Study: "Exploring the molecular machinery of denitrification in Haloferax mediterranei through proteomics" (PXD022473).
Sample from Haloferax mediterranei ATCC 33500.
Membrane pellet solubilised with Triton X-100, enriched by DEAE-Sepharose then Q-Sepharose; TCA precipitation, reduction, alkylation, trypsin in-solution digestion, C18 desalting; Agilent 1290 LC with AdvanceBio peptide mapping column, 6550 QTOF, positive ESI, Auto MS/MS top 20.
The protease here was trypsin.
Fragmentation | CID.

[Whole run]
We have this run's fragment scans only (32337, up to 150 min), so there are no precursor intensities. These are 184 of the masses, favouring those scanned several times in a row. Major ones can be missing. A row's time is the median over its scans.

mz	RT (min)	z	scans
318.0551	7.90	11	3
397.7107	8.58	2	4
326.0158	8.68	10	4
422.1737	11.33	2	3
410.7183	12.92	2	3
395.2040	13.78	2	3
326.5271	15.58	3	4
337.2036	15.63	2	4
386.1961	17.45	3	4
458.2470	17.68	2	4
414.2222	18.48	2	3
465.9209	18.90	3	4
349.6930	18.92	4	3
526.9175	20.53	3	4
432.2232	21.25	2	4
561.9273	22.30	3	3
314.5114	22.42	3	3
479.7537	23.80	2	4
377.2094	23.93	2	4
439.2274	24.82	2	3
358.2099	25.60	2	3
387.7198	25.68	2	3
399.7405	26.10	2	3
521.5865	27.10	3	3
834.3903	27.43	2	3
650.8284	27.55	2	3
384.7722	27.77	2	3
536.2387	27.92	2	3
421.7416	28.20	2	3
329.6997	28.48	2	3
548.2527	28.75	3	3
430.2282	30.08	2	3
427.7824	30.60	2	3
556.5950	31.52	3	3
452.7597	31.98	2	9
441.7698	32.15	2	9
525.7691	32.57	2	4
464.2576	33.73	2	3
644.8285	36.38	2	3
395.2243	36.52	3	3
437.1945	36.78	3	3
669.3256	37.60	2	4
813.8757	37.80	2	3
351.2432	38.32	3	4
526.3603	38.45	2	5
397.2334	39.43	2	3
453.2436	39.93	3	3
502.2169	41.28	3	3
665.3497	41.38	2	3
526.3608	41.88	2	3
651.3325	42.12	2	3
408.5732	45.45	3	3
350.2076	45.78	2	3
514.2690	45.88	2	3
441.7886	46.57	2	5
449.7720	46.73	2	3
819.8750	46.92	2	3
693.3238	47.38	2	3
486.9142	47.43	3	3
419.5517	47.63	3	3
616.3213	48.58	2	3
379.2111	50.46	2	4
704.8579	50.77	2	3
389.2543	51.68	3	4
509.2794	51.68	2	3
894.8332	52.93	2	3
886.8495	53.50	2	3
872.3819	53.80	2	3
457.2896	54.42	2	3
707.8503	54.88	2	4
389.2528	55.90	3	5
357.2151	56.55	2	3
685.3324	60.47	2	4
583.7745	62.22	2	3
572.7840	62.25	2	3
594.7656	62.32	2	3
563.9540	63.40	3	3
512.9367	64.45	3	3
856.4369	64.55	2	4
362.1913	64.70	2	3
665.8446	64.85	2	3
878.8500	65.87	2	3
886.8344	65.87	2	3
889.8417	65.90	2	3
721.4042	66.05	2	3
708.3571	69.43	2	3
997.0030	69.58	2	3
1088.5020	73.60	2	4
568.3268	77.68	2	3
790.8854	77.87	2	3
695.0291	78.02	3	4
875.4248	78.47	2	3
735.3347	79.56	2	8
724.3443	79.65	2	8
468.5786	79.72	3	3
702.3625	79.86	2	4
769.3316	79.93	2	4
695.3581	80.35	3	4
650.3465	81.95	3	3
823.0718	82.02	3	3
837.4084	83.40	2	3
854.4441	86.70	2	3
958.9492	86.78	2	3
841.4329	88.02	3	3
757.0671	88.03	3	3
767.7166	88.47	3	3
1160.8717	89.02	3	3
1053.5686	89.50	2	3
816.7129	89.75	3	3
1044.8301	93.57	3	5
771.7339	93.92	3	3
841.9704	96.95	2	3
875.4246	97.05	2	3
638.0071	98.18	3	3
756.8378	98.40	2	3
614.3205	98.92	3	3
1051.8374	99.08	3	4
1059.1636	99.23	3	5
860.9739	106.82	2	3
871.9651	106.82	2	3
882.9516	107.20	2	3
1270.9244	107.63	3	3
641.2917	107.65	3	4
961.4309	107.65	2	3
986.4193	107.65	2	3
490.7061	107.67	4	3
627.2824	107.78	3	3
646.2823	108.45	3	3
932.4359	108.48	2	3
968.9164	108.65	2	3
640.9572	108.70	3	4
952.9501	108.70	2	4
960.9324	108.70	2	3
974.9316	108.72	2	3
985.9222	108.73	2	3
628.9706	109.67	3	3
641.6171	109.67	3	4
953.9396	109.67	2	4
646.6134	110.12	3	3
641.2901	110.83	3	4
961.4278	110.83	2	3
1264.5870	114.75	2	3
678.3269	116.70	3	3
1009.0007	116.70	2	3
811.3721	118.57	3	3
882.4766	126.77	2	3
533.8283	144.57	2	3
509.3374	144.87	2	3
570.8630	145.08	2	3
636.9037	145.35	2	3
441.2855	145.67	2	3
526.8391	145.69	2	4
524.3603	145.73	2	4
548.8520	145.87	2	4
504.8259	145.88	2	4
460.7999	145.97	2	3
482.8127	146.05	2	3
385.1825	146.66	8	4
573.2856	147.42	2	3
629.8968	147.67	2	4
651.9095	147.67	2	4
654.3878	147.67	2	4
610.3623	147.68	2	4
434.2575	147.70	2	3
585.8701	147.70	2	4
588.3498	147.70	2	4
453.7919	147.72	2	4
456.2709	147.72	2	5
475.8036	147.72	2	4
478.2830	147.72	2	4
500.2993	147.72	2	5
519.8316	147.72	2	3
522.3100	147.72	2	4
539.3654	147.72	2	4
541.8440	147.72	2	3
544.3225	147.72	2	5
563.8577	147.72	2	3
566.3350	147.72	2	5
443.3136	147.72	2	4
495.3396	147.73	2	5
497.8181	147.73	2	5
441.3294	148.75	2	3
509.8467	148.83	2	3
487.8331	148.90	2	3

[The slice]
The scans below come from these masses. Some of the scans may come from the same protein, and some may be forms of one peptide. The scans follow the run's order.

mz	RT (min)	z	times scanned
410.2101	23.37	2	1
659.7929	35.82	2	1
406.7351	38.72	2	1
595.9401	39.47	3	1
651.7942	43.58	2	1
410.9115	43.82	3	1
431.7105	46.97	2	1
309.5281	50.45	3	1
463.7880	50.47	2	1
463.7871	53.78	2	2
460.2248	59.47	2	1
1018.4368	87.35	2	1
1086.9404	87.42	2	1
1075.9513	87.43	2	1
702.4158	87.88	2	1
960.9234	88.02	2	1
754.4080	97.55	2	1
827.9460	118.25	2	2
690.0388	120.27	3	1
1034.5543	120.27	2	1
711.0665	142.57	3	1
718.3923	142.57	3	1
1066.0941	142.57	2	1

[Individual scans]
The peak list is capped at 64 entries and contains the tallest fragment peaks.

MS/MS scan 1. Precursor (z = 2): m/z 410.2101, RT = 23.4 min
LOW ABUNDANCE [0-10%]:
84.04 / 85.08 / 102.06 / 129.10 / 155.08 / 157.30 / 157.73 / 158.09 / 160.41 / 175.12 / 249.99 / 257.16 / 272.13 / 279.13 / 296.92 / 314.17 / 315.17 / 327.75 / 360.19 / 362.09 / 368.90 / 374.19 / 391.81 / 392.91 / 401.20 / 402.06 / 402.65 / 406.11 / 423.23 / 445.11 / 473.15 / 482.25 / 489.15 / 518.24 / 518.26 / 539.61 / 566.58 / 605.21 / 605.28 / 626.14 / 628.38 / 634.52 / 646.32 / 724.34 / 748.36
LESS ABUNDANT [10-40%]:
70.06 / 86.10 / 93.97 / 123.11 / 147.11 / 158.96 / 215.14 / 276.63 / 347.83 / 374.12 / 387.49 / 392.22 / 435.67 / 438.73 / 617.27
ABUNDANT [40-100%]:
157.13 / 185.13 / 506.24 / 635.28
Fragment assignments:
y1: 175.12
y4: 506.24
y5: 635.28
y6: 748.36
b2: 185.13
b3: 314.17
y1-NH3: 158.09
y5-H2O: 617.27
a2: 157.13
prec-H2O^2: 401.20
imm E-H2O: 84.04
imm L/I: 86.10
imm E: 102.06
Candidate: ALEAEMR
Confidence: good
Competing matches: none found
From: Transporter (HFX_0172, I3R103)

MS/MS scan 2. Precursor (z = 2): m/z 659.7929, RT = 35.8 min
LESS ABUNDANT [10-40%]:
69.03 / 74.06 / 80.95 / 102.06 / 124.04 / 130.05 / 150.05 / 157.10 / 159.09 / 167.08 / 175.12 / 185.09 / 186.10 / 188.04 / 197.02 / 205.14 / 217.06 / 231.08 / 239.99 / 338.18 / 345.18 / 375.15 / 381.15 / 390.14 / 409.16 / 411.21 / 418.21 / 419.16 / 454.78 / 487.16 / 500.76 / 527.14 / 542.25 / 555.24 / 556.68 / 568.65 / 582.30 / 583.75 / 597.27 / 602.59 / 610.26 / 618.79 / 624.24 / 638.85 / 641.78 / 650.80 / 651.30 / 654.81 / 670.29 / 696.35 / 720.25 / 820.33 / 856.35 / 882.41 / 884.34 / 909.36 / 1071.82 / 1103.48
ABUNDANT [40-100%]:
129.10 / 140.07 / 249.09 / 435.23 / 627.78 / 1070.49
Fragment assignments:
y1: 175.12
y2: 338.18
y3: 435.23
y4: 582.30
y5: 696.35
y7: 882.41
y9: 1070.49
b2: 249.09
b8: 884.34
y3-NH3: 418.21
b2-H2O: 231.08
b4-H2O: 419.16
b7-NH3: 720.25
a1: 74.06
a8: 856.35
int STGE: 375.15
imm E: 102.06
Candidate: TM[Oxidation]STGENFPYR
Confidence: firm
Competing matches: none found
From: Cytochrome B (norB, I3R6L7)

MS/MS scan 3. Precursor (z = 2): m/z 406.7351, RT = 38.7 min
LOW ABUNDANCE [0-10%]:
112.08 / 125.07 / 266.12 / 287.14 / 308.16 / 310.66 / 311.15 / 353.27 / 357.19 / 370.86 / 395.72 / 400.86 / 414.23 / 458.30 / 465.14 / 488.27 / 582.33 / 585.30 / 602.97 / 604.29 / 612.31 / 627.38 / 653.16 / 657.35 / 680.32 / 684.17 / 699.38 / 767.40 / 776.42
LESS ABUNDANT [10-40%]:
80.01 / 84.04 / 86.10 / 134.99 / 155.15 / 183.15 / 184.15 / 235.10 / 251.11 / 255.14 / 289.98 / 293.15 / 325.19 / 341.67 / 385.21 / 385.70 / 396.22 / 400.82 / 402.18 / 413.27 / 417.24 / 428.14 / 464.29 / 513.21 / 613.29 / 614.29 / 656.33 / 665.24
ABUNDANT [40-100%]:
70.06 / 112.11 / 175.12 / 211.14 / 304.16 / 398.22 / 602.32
Fragment assignments: none
Candidate: none found

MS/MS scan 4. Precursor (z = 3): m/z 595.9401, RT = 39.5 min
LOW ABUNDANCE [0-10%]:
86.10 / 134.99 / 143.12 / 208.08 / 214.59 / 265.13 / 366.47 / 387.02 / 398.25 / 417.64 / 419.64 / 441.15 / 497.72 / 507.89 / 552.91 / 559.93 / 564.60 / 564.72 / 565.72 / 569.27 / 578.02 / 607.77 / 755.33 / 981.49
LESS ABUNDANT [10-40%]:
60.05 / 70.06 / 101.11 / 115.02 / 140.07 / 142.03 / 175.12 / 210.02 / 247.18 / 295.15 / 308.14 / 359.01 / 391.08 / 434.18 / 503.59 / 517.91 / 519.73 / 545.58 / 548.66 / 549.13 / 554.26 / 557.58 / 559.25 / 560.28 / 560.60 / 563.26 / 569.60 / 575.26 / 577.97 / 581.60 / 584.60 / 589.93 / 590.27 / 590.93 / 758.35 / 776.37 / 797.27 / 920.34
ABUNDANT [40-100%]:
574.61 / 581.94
Fragment assignments: none
Candidate: unassigned

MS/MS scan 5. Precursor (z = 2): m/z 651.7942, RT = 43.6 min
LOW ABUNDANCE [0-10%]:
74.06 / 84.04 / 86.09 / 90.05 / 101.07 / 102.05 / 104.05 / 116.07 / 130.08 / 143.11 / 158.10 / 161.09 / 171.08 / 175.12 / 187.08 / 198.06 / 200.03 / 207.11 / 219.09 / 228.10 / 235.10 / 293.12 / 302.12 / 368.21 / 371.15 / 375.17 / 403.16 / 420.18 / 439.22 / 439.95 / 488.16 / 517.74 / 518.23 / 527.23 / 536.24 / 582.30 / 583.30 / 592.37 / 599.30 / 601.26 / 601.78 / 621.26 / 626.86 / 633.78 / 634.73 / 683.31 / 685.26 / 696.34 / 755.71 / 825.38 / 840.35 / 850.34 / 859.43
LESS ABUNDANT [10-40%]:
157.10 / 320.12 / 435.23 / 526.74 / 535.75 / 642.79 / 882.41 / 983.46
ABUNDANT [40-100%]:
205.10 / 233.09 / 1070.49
Against scan 2, this peptide measures about 16.00 Da lighter. Recurring here: scan 2's y1, y3, y4, y5, y7 and y9. Moved by the same mass: scan 2's b2 to 233.09.
Fragment assignments:
y1: 175.12
y3: 435.23
y4: 582.30
y5: 696.34
y6: 825.38
y7: 882.41
y8: 983.46
y9: 1070.49
y9^2: 535.75
y10^2: 601.26
b2: 233.09
b3: 320.12
y9-H2O^2: 526.74
y9-NH3^2: 527.23
b3-H2O: 302.12
b4-H2O: 403.16
b8-H2O: 850.34
a1: 74.06
a2: 205.10
prec-H2O^2: 642.79
imm E-H2O: 84.04
imm M: 104.05
Candidate: TMSTGENFPYR
Confidence: firm
Competing matches: none found
From: Cytochrome B (norB, I3R6L7)

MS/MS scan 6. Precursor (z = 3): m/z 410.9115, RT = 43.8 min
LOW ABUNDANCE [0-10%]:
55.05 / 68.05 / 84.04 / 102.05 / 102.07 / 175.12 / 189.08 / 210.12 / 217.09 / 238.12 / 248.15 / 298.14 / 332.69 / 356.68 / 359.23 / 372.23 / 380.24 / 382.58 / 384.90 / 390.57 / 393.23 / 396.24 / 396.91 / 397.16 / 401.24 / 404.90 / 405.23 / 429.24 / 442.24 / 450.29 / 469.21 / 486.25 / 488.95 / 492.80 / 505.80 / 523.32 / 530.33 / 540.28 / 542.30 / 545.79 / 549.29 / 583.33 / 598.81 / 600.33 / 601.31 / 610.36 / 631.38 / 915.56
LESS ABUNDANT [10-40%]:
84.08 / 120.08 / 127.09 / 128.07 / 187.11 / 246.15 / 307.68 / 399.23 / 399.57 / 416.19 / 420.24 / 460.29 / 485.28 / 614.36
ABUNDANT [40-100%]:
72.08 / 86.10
Fragment assignments:
y1: 175.12
y2: 246.15
y3: 359.23
y4: 460.29
b4: 401.24
prec-H2O^3: 404.90
prec-NH3^3: 405.23
imm V: 72.08
imm K-NH3: 84.08
imm L/I: 86.10
Candidate: LSVTGGKGATLAR
Confidence: tentative
Competing matches: none found
From: Phosphoenolpyruvate protein kinase (pps2, I3R7Z4), if the peptide is right

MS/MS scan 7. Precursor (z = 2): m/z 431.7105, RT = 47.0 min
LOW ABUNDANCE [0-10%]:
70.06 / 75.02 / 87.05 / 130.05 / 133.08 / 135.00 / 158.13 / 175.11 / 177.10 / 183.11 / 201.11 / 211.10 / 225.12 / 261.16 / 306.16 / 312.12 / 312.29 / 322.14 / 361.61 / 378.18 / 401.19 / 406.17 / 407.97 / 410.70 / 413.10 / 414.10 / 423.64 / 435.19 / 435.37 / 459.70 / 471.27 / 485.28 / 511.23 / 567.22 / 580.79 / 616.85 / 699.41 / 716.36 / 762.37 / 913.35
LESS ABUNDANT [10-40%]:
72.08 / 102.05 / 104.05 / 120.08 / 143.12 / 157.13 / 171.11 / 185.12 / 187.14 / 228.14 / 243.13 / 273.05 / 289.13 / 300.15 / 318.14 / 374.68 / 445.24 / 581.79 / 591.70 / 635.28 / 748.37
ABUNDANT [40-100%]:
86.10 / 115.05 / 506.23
Against scan 1, this peptide measures about 43.00 Da heavier. The peaks in common include that scan's y1, y4, y5 and y6. Moved by the same mass: that scan's b2 to 228.14.
Fragment assignments:
y1: 175.11
y2: 306.16
y3: 435.19
y4: 506.23
y5: 635.28
y5^2: 318.14
y6: 748.37
y6^2: 374.68
b1: 115.05
b2: 228.14
y2-NH3: 289.13
int LE: 243.13
imm L/I: 86.10
imm E: 102.05
imm M: 104.05
Candidate: [Carbamyl]-ALEAEMR
Confidence: good
Competing matches: none found
From: Transporter (HFX_0172, I3R103)

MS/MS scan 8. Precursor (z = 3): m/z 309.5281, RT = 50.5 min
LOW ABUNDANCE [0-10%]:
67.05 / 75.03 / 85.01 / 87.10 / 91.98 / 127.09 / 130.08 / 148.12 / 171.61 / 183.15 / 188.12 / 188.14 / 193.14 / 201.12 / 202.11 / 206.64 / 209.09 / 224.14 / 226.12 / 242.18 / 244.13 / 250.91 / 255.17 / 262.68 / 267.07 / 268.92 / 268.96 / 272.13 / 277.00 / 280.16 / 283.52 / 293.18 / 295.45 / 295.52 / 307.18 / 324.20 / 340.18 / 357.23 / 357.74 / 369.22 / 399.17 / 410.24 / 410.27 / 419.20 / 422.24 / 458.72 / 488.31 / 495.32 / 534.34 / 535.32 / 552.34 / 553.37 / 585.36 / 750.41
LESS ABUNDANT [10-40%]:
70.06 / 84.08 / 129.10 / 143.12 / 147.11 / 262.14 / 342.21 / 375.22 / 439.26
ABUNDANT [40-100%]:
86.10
Fragment assignments:
y1: 147.11
y2: 262.14
y3: 375.22
y3^2: 188.12
y4: 488.31
y5: 585.36
y5^2: 293.18
y6^2: 357.23
b3: 342.21
b3^2: 171.61
b4: 439.26
b5: 552.34
y1-H2O: 129.10
y1-NH3: 130.08
y2-H2O: 244.13
b3-H2O: 324.20
b4-NH3: 422.24
b5-H2O: 534.34
b5-NH3: 535.32
int LK: 242.18
imm P: 70.06
imm K-NH3: 84.08
imm L/I: 86.10
imm L/I+i: 87.10
Candidate: [Carbamyl]-GLKPLLDK
Confidence: fair
Competing matches: GLK[Carbamyl]PLLDK [speculative]
From: Cytochrome B (norB, I3R6L7)

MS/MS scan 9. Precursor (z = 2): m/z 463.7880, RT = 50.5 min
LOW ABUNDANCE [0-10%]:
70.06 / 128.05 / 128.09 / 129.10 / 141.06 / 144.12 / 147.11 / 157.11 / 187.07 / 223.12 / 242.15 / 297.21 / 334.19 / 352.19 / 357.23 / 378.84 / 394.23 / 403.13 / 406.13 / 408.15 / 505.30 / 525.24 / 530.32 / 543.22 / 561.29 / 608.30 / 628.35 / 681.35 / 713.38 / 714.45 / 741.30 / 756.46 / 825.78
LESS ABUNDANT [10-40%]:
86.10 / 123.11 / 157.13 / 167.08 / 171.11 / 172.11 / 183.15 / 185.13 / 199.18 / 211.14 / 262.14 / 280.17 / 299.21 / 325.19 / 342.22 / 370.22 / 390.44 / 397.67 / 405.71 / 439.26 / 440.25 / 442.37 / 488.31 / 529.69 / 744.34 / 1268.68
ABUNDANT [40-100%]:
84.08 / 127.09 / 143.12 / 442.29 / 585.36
Fragment assignments:
y1: 147.11
y2: 262.14
y4: 488.31
y5: 585.36
y6: 756.46
b2: 171.11
b3: 342.22
b4: 439.26
y1-H2O: 129.10
y6-NH3^2: 370.22
b3-NH3: 325.19
a2: 143.12
imm P: 70.06
imm K-NH3: 84.08
imm L/I: 86.10
Candidate: GLK[Carbamyl]PLLDK
Confidence: good
Competing matches: none found
From: Cytochrome B (norB, I3R6L7)

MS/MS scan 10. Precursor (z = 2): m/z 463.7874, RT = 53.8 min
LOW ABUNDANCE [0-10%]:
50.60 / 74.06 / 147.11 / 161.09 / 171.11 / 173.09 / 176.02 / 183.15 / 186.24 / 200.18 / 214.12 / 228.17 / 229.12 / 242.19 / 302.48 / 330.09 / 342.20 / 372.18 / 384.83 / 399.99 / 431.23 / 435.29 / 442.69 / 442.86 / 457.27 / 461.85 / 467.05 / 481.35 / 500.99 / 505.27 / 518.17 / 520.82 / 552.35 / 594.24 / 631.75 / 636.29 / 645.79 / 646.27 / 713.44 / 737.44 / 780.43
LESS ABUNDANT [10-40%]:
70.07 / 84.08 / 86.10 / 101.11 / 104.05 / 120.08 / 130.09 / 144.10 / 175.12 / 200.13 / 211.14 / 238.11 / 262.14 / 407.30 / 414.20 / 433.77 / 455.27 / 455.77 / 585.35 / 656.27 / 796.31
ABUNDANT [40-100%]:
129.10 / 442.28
Fragment assignments:
y1: 147.11
y2: 262.14
y6: 713.44
b2: 214.12
b5: 552.35
y1-H2O: 129.10
y1-NH3: 130.09
prec-NH3^2: 455.27
imm P: 70.07
imm L/I: 86.10
imm K: 101.11
prec-NH3^2+i: 455.77
Candidate: [Carbamyl]-GLKPLLDK
Confidence: speculative
Competing matches: GLK[Carbamyl]PLLDK [speculative]
From: Cytochrome B (norB, I3R6L7), if the peptide is right

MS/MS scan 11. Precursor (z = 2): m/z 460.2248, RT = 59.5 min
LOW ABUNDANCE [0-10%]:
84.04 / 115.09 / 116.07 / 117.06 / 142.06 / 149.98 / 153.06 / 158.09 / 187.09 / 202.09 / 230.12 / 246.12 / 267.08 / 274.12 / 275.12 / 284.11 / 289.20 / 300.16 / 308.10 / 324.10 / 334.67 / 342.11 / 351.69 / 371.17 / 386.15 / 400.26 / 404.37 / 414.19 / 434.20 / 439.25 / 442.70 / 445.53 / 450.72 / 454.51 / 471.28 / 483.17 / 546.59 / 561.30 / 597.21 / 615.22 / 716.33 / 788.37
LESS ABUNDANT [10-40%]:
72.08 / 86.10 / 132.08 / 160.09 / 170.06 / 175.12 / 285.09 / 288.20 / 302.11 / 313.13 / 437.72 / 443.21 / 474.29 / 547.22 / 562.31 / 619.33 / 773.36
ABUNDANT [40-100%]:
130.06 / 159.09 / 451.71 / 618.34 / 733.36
Fragment assignments:
y1: 175.12
y2: 288.20
y3: 474.29
y5: 618.34
y6: 733.36
b2: 302.11
y1-NH3: 158.09
y6-NH3: 716.33
a2: 274.12
prec-NH3^2: 451.71
imm L/I: 86.10
imm W: 159.09
Candidate: WDGSWLR
Confidence: firm
Competing matches: none found
From: Cytochrome B (norB, I3R6L7)

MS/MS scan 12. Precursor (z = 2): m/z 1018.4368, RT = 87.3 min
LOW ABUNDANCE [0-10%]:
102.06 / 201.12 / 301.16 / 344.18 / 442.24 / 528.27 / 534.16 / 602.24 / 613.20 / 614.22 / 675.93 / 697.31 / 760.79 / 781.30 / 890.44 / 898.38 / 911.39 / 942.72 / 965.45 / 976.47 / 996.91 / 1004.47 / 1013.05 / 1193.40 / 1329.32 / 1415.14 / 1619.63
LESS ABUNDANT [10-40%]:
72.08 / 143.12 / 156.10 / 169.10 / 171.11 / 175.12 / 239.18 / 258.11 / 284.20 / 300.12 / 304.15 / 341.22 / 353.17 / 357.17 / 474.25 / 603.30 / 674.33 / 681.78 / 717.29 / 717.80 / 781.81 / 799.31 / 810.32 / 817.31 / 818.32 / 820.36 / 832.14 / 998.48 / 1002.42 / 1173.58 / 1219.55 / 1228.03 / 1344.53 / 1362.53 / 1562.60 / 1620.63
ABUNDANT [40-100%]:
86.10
Fragment assignments:
y3: 304.15
y6: 603.30
y7: 674.33
y12: 1219.55
b8: 817.31
b13: 1362.53
b15: 1562.60
b16: 1619.63
b8-H2O: 799.31
b13-H2O: 1344.53
a1: 102.06
int AEG: 258.11
int GIL: 284.20
int DPS: 300.12
int GILG: 341.22
int VAEG: 357.17
imm V: 72.08
imm L/I: 86.10
b8+i: 818.32
b16+i: 1620.63
Candidate: ESSDDPSVEDMAVAEGILGD
Confidence: good
Competing matches: none found
From: Cytochrome B (norB, I3R6L7)

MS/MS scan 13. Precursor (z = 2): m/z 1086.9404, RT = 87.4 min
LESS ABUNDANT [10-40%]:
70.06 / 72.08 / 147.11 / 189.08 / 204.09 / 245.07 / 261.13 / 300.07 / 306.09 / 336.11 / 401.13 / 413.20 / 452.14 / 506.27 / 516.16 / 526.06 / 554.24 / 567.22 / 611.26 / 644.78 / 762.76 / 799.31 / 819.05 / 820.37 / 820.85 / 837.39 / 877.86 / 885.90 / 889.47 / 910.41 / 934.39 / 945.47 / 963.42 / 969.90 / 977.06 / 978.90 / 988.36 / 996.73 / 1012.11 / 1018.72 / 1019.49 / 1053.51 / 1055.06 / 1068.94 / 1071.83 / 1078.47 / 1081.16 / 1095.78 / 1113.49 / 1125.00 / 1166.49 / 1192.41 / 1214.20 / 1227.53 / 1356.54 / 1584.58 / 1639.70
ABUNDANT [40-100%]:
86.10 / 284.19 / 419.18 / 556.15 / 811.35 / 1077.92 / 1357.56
Fragment assignments:
y3: 306.09
y4: 419.18
y8: 811.35
y9: 910.41
y12: 1227.53
y13: 1356.54
y16: 1639.70
b15: 1584.58
y10-H2O: 963.42
b4-H2O: 401.13
b5-H2O: 516.16
b8-H2O: 799.31
a2: 189.08
prec-H2O^2: 1077.92
int GIL: 284.19
int PSVE: 413.20
imm P: 70.06
imm V: 72.08
imm L/I: 86.10
Candidate: ESSDDPSVEDMAVAEGILGDD and a sodium ion in place of a proton (+21.982 Da), position not fixed by the fragments
Confidence: tentative
Competing matches: none found
From: Cytochrome B (norB, I3R6L7), if the peptide is right

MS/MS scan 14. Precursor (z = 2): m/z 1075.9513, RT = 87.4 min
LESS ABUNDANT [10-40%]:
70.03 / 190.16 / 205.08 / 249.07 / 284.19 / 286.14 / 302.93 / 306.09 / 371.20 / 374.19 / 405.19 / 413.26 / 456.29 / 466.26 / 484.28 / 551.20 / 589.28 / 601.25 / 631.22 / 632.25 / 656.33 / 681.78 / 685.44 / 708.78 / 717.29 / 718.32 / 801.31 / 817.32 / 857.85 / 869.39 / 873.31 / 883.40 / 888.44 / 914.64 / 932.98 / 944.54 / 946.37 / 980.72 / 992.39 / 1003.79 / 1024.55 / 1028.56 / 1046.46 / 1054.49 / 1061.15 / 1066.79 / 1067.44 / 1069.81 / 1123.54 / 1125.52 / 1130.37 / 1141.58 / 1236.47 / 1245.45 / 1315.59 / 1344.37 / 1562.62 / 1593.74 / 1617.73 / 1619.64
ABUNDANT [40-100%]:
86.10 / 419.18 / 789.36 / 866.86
Compared with scan 12, the neutral mass is about 115.03 Da heavier. Shared peaks include that scan's b8, b15 and b16. Moved by the same mass: that scan's y3 to 419.18 (y4 here), y6 to 718.32 (y7 here), y7 to 789.36 (y8 here).
Fragment assignments:
y2: 249.07
y4: 419.18
y6: 589.28
y7: 718.32
y8: 789.36
y9: 888.44
y16: 1617.73
b6: 631.22
b8: 817.32
b9: 946.37
b15: 1562.62
b16: 1619.64
b12-H2O: 1245.45
prec-NH3^2: 1067.44
int AVAE: 371.20
imm L/I: 86.10
Candidate: ESSDDPSVEDMAVAEGILGDD
Confidence: firm
Competing matches: none found
From: Cytochrome B (norB, I3R6L7)

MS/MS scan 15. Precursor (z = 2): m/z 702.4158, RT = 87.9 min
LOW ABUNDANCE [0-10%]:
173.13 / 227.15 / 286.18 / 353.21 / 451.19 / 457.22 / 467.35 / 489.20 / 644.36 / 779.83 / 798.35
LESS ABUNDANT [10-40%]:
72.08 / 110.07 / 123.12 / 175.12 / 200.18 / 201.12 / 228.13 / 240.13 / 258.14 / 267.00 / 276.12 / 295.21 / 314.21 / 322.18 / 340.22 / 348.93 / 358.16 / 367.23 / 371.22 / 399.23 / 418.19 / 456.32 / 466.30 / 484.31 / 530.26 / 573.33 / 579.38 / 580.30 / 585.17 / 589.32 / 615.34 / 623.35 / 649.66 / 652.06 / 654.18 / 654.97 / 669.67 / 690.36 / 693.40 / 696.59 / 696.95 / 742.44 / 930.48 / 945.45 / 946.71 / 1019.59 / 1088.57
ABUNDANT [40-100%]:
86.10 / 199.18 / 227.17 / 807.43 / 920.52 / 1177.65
Fragment assignments:
y1: 175.12
y5: 573.33
y6: 644.36
y7: 807.43
y8: 920.52
y9: 1019.59
y11: 1177.65
y11^2: 589.32
b2: 227.17
b5: 484.31
b4-H2O: 367.23
b5-H2O: 466.30
b6-H2O: 579.38
b7-H2O: 742.44
a2: 199.18
a5: 456.32
prec-H2O^2: 693.40
int GTV-H2O: 240.13
int GTV: 258.14
imm V: 72.08
imm L/I: 86.10
Candidate: ILGTVIYAADLVR
Confidence: firm
Competing matches: none found
From: Cytochrome B (norB, I3R6L7)

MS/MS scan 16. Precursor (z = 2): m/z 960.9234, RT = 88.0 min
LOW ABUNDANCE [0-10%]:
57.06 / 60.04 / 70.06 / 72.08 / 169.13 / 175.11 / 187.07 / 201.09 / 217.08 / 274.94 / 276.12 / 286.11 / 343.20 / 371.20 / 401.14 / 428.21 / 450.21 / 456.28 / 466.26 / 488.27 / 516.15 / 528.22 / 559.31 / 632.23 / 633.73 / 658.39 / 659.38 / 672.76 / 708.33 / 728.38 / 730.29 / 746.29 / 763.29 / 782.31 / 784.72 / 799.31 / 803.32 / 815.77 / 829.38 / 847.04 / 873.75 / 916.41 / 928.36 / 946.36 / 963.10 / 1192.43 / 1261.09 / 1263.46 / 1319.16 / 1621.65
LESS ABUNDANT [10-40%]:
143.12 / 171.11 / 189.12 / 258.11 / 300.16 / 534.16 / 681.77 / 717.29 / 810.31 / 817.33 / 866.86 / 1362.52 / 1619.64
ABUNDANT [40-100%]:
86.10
Relative to scan 12, the neutral mass is about 115.03 Da lighter. Recurring here: scan 12's b8, b13 and b16. Moved by the same mass: that scan's y3 to 189.12 (y2 here), y6 to 488.27 (y5 here), y7 to 559.31 (y6 here).
Fragment assignments:
y2: 189.12
y5: 488.27
y6: 559.31
y7: 658.39
b2: 217.08
b5: 534.16
b8: 817.33
b9: 946.36
b11: 1192.43
b12: 1263.46
b13: 1362.52
b16: 1619.64
b3-H2O: 286.11
b5-H2O: 516.15
b8-H2O: 799.31
b9-H2O: 928.36
a3: 276.12
int EG: 187.07
int AE: 201.09
int AEG: 258.11
int VAE: 300.16
int PSVED: 528.22
imm S: 60.04
imm P: 70.06
imm V: 72.08
imm L/I: 86.10
Candidate: ESSDDPSVEDMAVAEGILG
Confidence: firm
Competing matches: none found
From: Cytochrome B (norB, I3R6L7)

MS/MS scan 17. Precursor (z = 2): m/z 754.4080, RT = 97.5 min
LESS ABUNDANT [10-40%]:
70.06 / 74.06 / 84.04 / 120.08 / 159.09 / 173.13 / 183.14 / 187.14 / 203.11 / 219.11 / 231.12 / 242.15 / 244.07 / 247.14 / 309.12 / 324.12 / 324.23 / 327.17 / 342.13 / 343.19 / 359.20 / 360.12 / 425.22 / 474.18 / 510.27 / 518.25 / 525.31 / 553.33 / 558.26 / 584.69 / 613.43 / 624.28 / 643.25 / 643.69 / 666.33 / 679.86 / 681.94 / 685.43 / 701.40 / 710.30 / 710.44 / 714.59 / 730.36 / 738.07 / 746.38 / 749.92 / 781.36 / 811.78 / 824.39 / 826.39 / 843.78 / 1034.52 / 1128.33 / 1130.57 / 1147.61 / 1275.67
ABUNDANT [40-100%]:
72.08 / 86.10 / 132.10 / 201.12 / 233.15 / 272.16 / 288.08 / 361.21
Fragment assignments:
y1: 132.10
y2: 233.15
y3: 361.21
b2: 201.12
b3: 272.16
b7: 824.39
b9: 1034.52
b10: 1147.61
b11: 1275.67
y3-H2O: 343.19
a2: 173.13
int PII: 324.23
int PIIQT: 553.33
imm P: 70.06
imm T: 74.06
imm Q-NH3: 84.04
imm L/I: 86.10
imm F: 120.08
Candidate: SLAFYNQPIIQTL
Confidence: firm
Competing matches: none found
From: Cytochrome B (norB, I3R6L7)

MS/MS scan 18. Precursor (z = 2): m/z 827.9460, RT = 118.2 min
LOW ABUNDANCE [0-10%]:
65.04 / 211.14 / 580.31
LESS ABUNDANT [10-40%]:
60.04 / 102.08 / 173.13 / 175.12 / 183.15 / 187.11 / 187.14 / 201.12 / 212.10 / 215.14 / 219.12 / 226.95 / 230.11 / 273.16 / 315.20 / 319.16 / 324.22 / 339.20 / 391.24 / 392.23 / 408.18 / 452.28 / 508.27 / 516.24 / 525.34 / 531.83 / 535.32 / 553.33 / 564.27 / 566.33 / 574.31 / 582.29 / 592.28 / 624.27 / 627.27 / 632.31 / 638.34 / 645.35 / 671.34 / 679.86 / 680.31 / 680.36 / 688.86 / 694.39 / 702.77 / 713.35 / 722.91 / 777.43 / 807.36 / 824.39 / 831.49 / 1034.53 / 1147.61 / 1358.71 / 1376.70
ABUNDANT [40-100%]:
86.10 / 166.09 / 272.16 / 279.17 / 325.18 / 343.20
Against scan 17, the neutral mass is about 147.08 Da heavier. Recurring here: scan 17's b2, b3, b7, b9 and b10.
Fragment assignments:
y1: 166.09
y2: 279.17
y4: 508.27
y7: 831.49
b2: 201.12
b3: 272.16
b5: 582.29
b7: 824.39
b9: 1034.53
b10: 1147.61
b12: 1376.70
b5-H2O: 564.27
b7-NH3: 807.36
b12-H2O: 1358.71
a1: 60.04
a2: 173.13
int QPI: 339.20
int IQT: 343.20
int QPII: 452.28
int PIIQT: 553.33
imm L/I: 86.10
Candidate: SLAFYNQPIIQTLF
Confidence: firm
Competing matches: none found
From: Cytochrome B (norB, I3R6L7)

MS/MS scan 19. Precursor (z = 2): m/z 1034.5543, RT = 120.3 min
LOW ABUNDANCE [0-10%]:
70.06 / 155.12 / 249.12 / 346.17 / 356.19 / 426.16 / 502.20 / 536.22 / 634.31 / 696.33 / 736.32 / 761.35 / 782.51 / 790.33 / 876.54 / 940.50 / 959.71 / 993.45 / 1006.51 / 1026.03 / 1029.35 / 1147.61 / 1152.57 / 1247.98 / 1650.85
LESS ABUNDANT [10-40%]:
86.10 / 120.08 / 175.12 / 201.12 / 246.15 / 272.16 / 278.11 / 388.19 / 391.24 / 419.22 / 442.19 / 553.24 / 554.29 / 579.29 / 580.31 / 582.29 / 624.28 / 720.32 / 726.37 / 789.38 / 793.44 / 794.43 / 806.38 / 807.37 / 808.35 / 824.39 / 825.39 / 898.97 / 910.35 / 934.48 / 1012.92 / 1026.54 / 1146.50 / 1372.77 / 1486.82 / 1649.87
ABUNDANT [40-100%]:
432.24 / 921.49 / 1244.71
Relative to scan 18, this peptide measures about 413.22 Da heavier. Recurring here: scan 18's b2, b3, b5, b7 and b10. Shifted by that mass: scan 18's y1 to 579.29 (y4 here), y4 to 921.49 (y7 here), y7 to 1244.71 (y10 here).
Fragment assignments:
y1: 175.12
y2: 246.15
y3: 432.24
y4: 579.29
y6: 793.44
y7: 921.49
y10: 1244.71
y11: 1372.77
y12: 1486.82
y13: 1649.87
y14^2: 898.97
y15^2: 934.48
b2: 201.12
b3: 272.16
b4: 419.22
b5: 582.29
b6: 696.33
b7: 824.39
b10: 1147.61
b7-H2O: 806.38
b7-NH3: 807.37
a5: 554.29
prec-NH3^2: 1026.03
int YN: 278.11
int FYNQ: 553.24
imm P: 70.06
imm L/I: 86.10
imm F: 120.08
prec-NH3^2+i: 1026.54
Candidate: SLAFYNQPIIQTLFWAR
Confidence: firm
Competing matches: none found
From: Cytochrome B (norB, I3R6L7)

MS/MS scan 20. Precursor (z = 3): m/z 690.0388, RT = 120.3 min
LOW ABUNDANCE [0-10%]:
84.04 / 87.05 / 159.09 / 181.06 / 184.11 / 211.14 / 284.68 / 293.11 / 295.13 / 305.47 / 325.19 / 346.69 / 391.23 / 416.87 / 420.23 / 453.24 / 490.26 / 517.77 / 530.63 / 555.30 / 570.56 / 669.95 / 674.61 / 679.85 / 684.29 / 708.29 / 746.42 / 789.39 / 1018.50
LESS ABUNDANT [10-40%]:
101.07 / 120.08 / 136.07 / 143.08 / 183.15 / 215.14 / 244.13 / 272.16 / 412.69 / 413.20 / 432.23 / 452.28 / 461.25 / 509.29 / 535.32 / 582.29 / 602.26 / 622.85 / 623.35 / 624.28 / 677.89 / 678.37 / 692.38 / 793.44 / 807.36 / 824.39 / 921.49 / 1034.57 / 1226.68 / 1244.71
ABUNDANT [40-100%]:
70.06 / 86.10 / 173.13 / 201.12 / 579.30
The same neutral mass as scan 19, at another charge and at about the same time. The peaks in common include scan 19's b3, b5, b7, y3, y4, y6, y7 and y10.
Fragment assignments:
y3: 432.23
y4: 579.30
y5: 692.38
y5^2: 346.69
y6: 793.44
y7: 921.49
y7^2: 461.25
y8: 1034.57
y10: 1244.71
y10^2: 622.85
b2: 201.12
b3: 272.16
b5: 582.29
b7: 824.39
y11-H2O^2: 677.89
y11-NH3^2: 678.37
b7-NH3: 807.36
a2: 173.13
int PI-CO: 183.15
int PI: 211.14
int TL: 215.14
int QPII: 452.28
int NQPI: 453.24
imm P: 70.06
imm Q-NH3: 84.04
imm L/I: 86.10
imm N: 87.05
imm Q: 101.07
imm F: 120.08
imm Y: 136.07
y10^2+i: 623.35
Candidate: SLAFYNQPIIQTLFWAR
Confidence: firm
Competing matches: none found
From: Cytochrome B (norB, I3R6L7)

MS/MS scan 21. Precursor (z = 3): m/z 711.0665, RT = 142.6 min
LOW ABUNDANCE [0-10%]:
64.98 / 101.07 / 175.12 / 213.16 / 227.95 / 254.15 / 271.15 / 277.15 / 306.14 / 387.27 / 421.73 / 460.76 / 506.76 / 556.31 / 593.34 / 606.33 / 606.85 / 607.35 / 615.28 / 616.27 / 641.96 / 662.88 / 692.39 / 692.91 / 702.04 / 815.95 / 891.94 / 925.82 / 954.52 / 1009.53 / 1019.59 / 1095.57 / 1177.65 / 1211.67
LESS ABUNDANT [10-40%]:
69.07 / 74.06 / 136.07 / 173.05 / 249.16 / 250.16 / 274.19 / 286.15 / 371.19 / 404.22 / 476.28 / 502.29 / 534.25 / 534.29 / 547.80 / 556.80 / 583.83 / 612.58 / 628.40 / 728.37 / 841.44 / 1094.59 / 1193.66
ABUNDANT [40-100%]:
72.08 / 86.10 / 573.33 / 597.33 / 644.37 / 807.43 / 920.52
Against scan 15, the neutral mass is about 727.36 Da heavier. Shared peaks include that scan's y1, y5, y6, y7, y8, y9 and y11. Shifted by that mass: that scan's b2 to 954.52 (b9 here), b5 to 1211.67 (b12 here).
Fragment assignments:
y1: 175.12
y2: 274.19
y3: 387.27
y4: 502.29
y5: 573.33
y6: 644.37
y7: 807.43
y7^2: 404.22
y8: 920.52
y8^2: 460.76
y9: 1019.59
y11: 1177.65
b6: 597.33
b7: 728.37
b8: 841.44
b9: 954.52
b12: 1211.67
y5-NH3: 556.31
b3-H2O: 250.16
b11-H2O: 1094.59
b12-H2O: 1193.66
int VI: 213.16
int YAA: 306.14
int AADL: 371.19
int PGDTLM: 615.28
imm V: 72.08
imm T: 74.06
imm L/I: 86.10
imm Y: 136.07
Candidate: LPGDTLMILGTVIYAADLVR
Confidence: firm
Competing matches: none found
From: Cytochrome B (norB, I3R6L7)

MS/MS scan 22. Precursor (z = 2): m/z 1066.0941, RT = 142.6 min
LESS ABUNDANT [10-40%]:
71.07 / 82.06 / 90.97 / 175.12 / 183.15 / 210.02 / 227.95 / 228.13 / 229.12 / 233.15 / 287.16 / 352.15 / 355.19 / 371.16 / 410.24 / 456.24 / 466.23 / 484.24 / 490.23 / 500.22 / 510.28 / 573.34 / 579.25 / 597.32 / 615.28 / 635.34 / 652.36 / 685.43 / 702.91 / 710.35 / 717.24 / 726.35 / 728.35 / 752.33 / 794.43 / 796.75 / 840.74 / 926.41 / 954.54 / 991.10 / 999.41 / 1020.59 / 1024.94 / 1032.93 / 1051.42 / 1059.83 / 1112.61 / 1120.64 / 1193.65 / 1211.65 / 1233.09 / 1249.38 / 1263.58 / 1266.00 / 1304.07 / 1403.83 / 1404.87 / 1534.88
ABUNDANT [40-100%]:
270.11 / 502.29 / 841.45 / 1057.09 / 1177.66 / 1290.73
The same neutral mass as scan 21, in a different charge state and at about the same time. Recurring here: that scan's b6, b7, b8, b9, b12, y4, y5 and y11.
Fragment assignments:
y4: 502.29
y5: 573.34
y10: 1120.64
y11: 1177.66
y12: 1290.73
y13: 1403.83
y14: 1534.88
b5: 484.24
b6: 597.32
b7: 728.35
b8: 841.45
b9: 954.54
b11: 1112.61
b12: 1211.65
b5-H2O: 466.23
b7-H2O: 710.35
b12-H2O: 1193.65
a2: 183.15
a5: 456.24
prec-H2O^2: 1057.09
int DL: 229.12
int PGD: 270.11
int PGDT: 371.16
int PGDTLM: 615.28
Candidate: LPGDTLMILGTVIYAADLVR
Confidence: firm
Competing matches: none found
From: Cytochrome B (norB, I3R6L7)

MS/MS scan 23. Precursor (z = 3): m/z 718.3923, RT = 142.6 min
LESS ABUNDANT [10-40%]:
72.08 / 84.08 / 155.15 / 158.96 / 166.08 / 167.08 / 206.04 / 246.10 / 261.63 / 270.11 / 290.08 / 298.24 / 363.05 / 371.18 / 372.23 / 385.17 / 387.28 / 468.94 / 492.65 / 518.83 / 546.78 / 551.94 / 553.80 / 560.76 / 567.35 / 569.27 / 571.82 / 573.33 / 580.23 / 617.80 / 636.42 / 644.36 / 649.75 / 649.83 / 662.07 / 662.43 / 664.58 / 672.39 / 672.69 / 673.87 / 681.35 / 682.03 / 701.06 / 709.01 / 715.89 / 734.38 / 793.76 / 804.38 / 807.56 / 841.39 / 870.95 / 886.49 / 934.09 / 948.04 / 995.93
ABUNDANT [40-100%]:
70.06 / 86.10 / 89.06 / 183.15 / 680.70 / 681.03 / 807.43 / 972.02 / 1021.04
Fragment assignments:
y3: 387.28
y5: 573.33
y6: 644.36
y7: 807.43
y18^2: 972.02
y19^3: 680.70
imm P: 70.06
imm V: 72.08
imm L/I: 86.10
y19^3+i: 681.03
Candidate: LPGDTLMILGTVIYAADLVR + a sodium ion in place of a proton (+21.982 Da) (site open)
Confidence: tentative
Competing matches: none found
From: Cytochrome B (norB, I3R6L7), if the peptide is right

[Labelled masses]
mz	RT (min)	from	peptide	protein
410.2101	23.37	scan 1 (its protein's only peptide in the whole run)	ALEAEMR	Transporter (I3R103) (rests on one peptide)
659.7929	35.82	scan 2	TM[Oxidation]STGENFPYR	norB
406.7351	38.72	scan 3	unassigned	-
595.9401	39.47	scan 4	unassigned	-
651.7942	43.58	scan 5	TMSTGENFPYR	norB
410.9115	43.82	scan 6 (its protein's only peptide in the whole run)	LSVTGGKGATLAR (only a guess)	pps2, if the peptide is right (rests on one peptide)
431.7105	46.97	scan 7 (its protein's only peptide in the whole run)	[Carbamyl]-ALEAEMR	Transporter (I3R103) (rests on one peptide)
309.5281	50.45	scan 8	[Carbamyl]-GLKPLLDK (site uncertain)	norB
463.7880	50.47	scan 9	GLK[Carbamyl]PLLDK	norB
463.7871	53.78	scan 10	[Carbamyl]-GLKPLLDK (only a guess)	norB, if the peptide is right
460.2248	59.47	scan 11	WDGSWLR	norB
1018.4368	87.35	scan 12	ESSDDPSVEDMAVAEGILGD	norB
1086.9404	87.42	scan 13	ESSDDPSVEDMAVAEGILGDD with a sodium ion in place of a proton (+21.982 Da) (unlocalised) (only a guess)	norB, if the peptide is right
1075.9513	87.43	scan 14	ESSDDPSVEDMAVAEGILGDD	norB
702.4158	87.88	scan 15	ILGTVIYAADLVR	norB
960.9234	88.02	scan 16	ESSDDPSVEDMAVAEGILG	norB
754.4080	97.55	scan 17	SLAFYNQPIIQTL	norB
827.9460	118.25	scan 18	SLAFYNQPIIQTLF	norB
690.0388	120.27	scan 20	SLAFYNQPIIQTLFWAR	norB
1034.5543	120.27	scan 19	SLAFYNQPIIQTLFWAR	norB
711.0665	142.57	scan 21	LPGDTLMILGTVIYAADLVR	norB
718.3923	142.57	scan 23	LPGDTLMILGTVIYAADLVR with a sodium ion in place of a proton (+21.982 Da) (unlocalised) (only a guess)	norB, if the peptide is right
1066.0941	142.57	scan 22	LPGDTLMILGTVIYAADLVR	norB

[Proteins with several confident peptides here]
- Scans 2, 5, 8, 9, 11, 12, 14, 15, 16, 17, 18, 19, 20, 21 and 22: 11 peptides of Cytochrome B (norB, I3R6L7). These scans cover residues 429-436, 571-581, 653-659, 698-734 and 741-761 of its 761 residues. Scans 10, 13 and 23 may belong here too.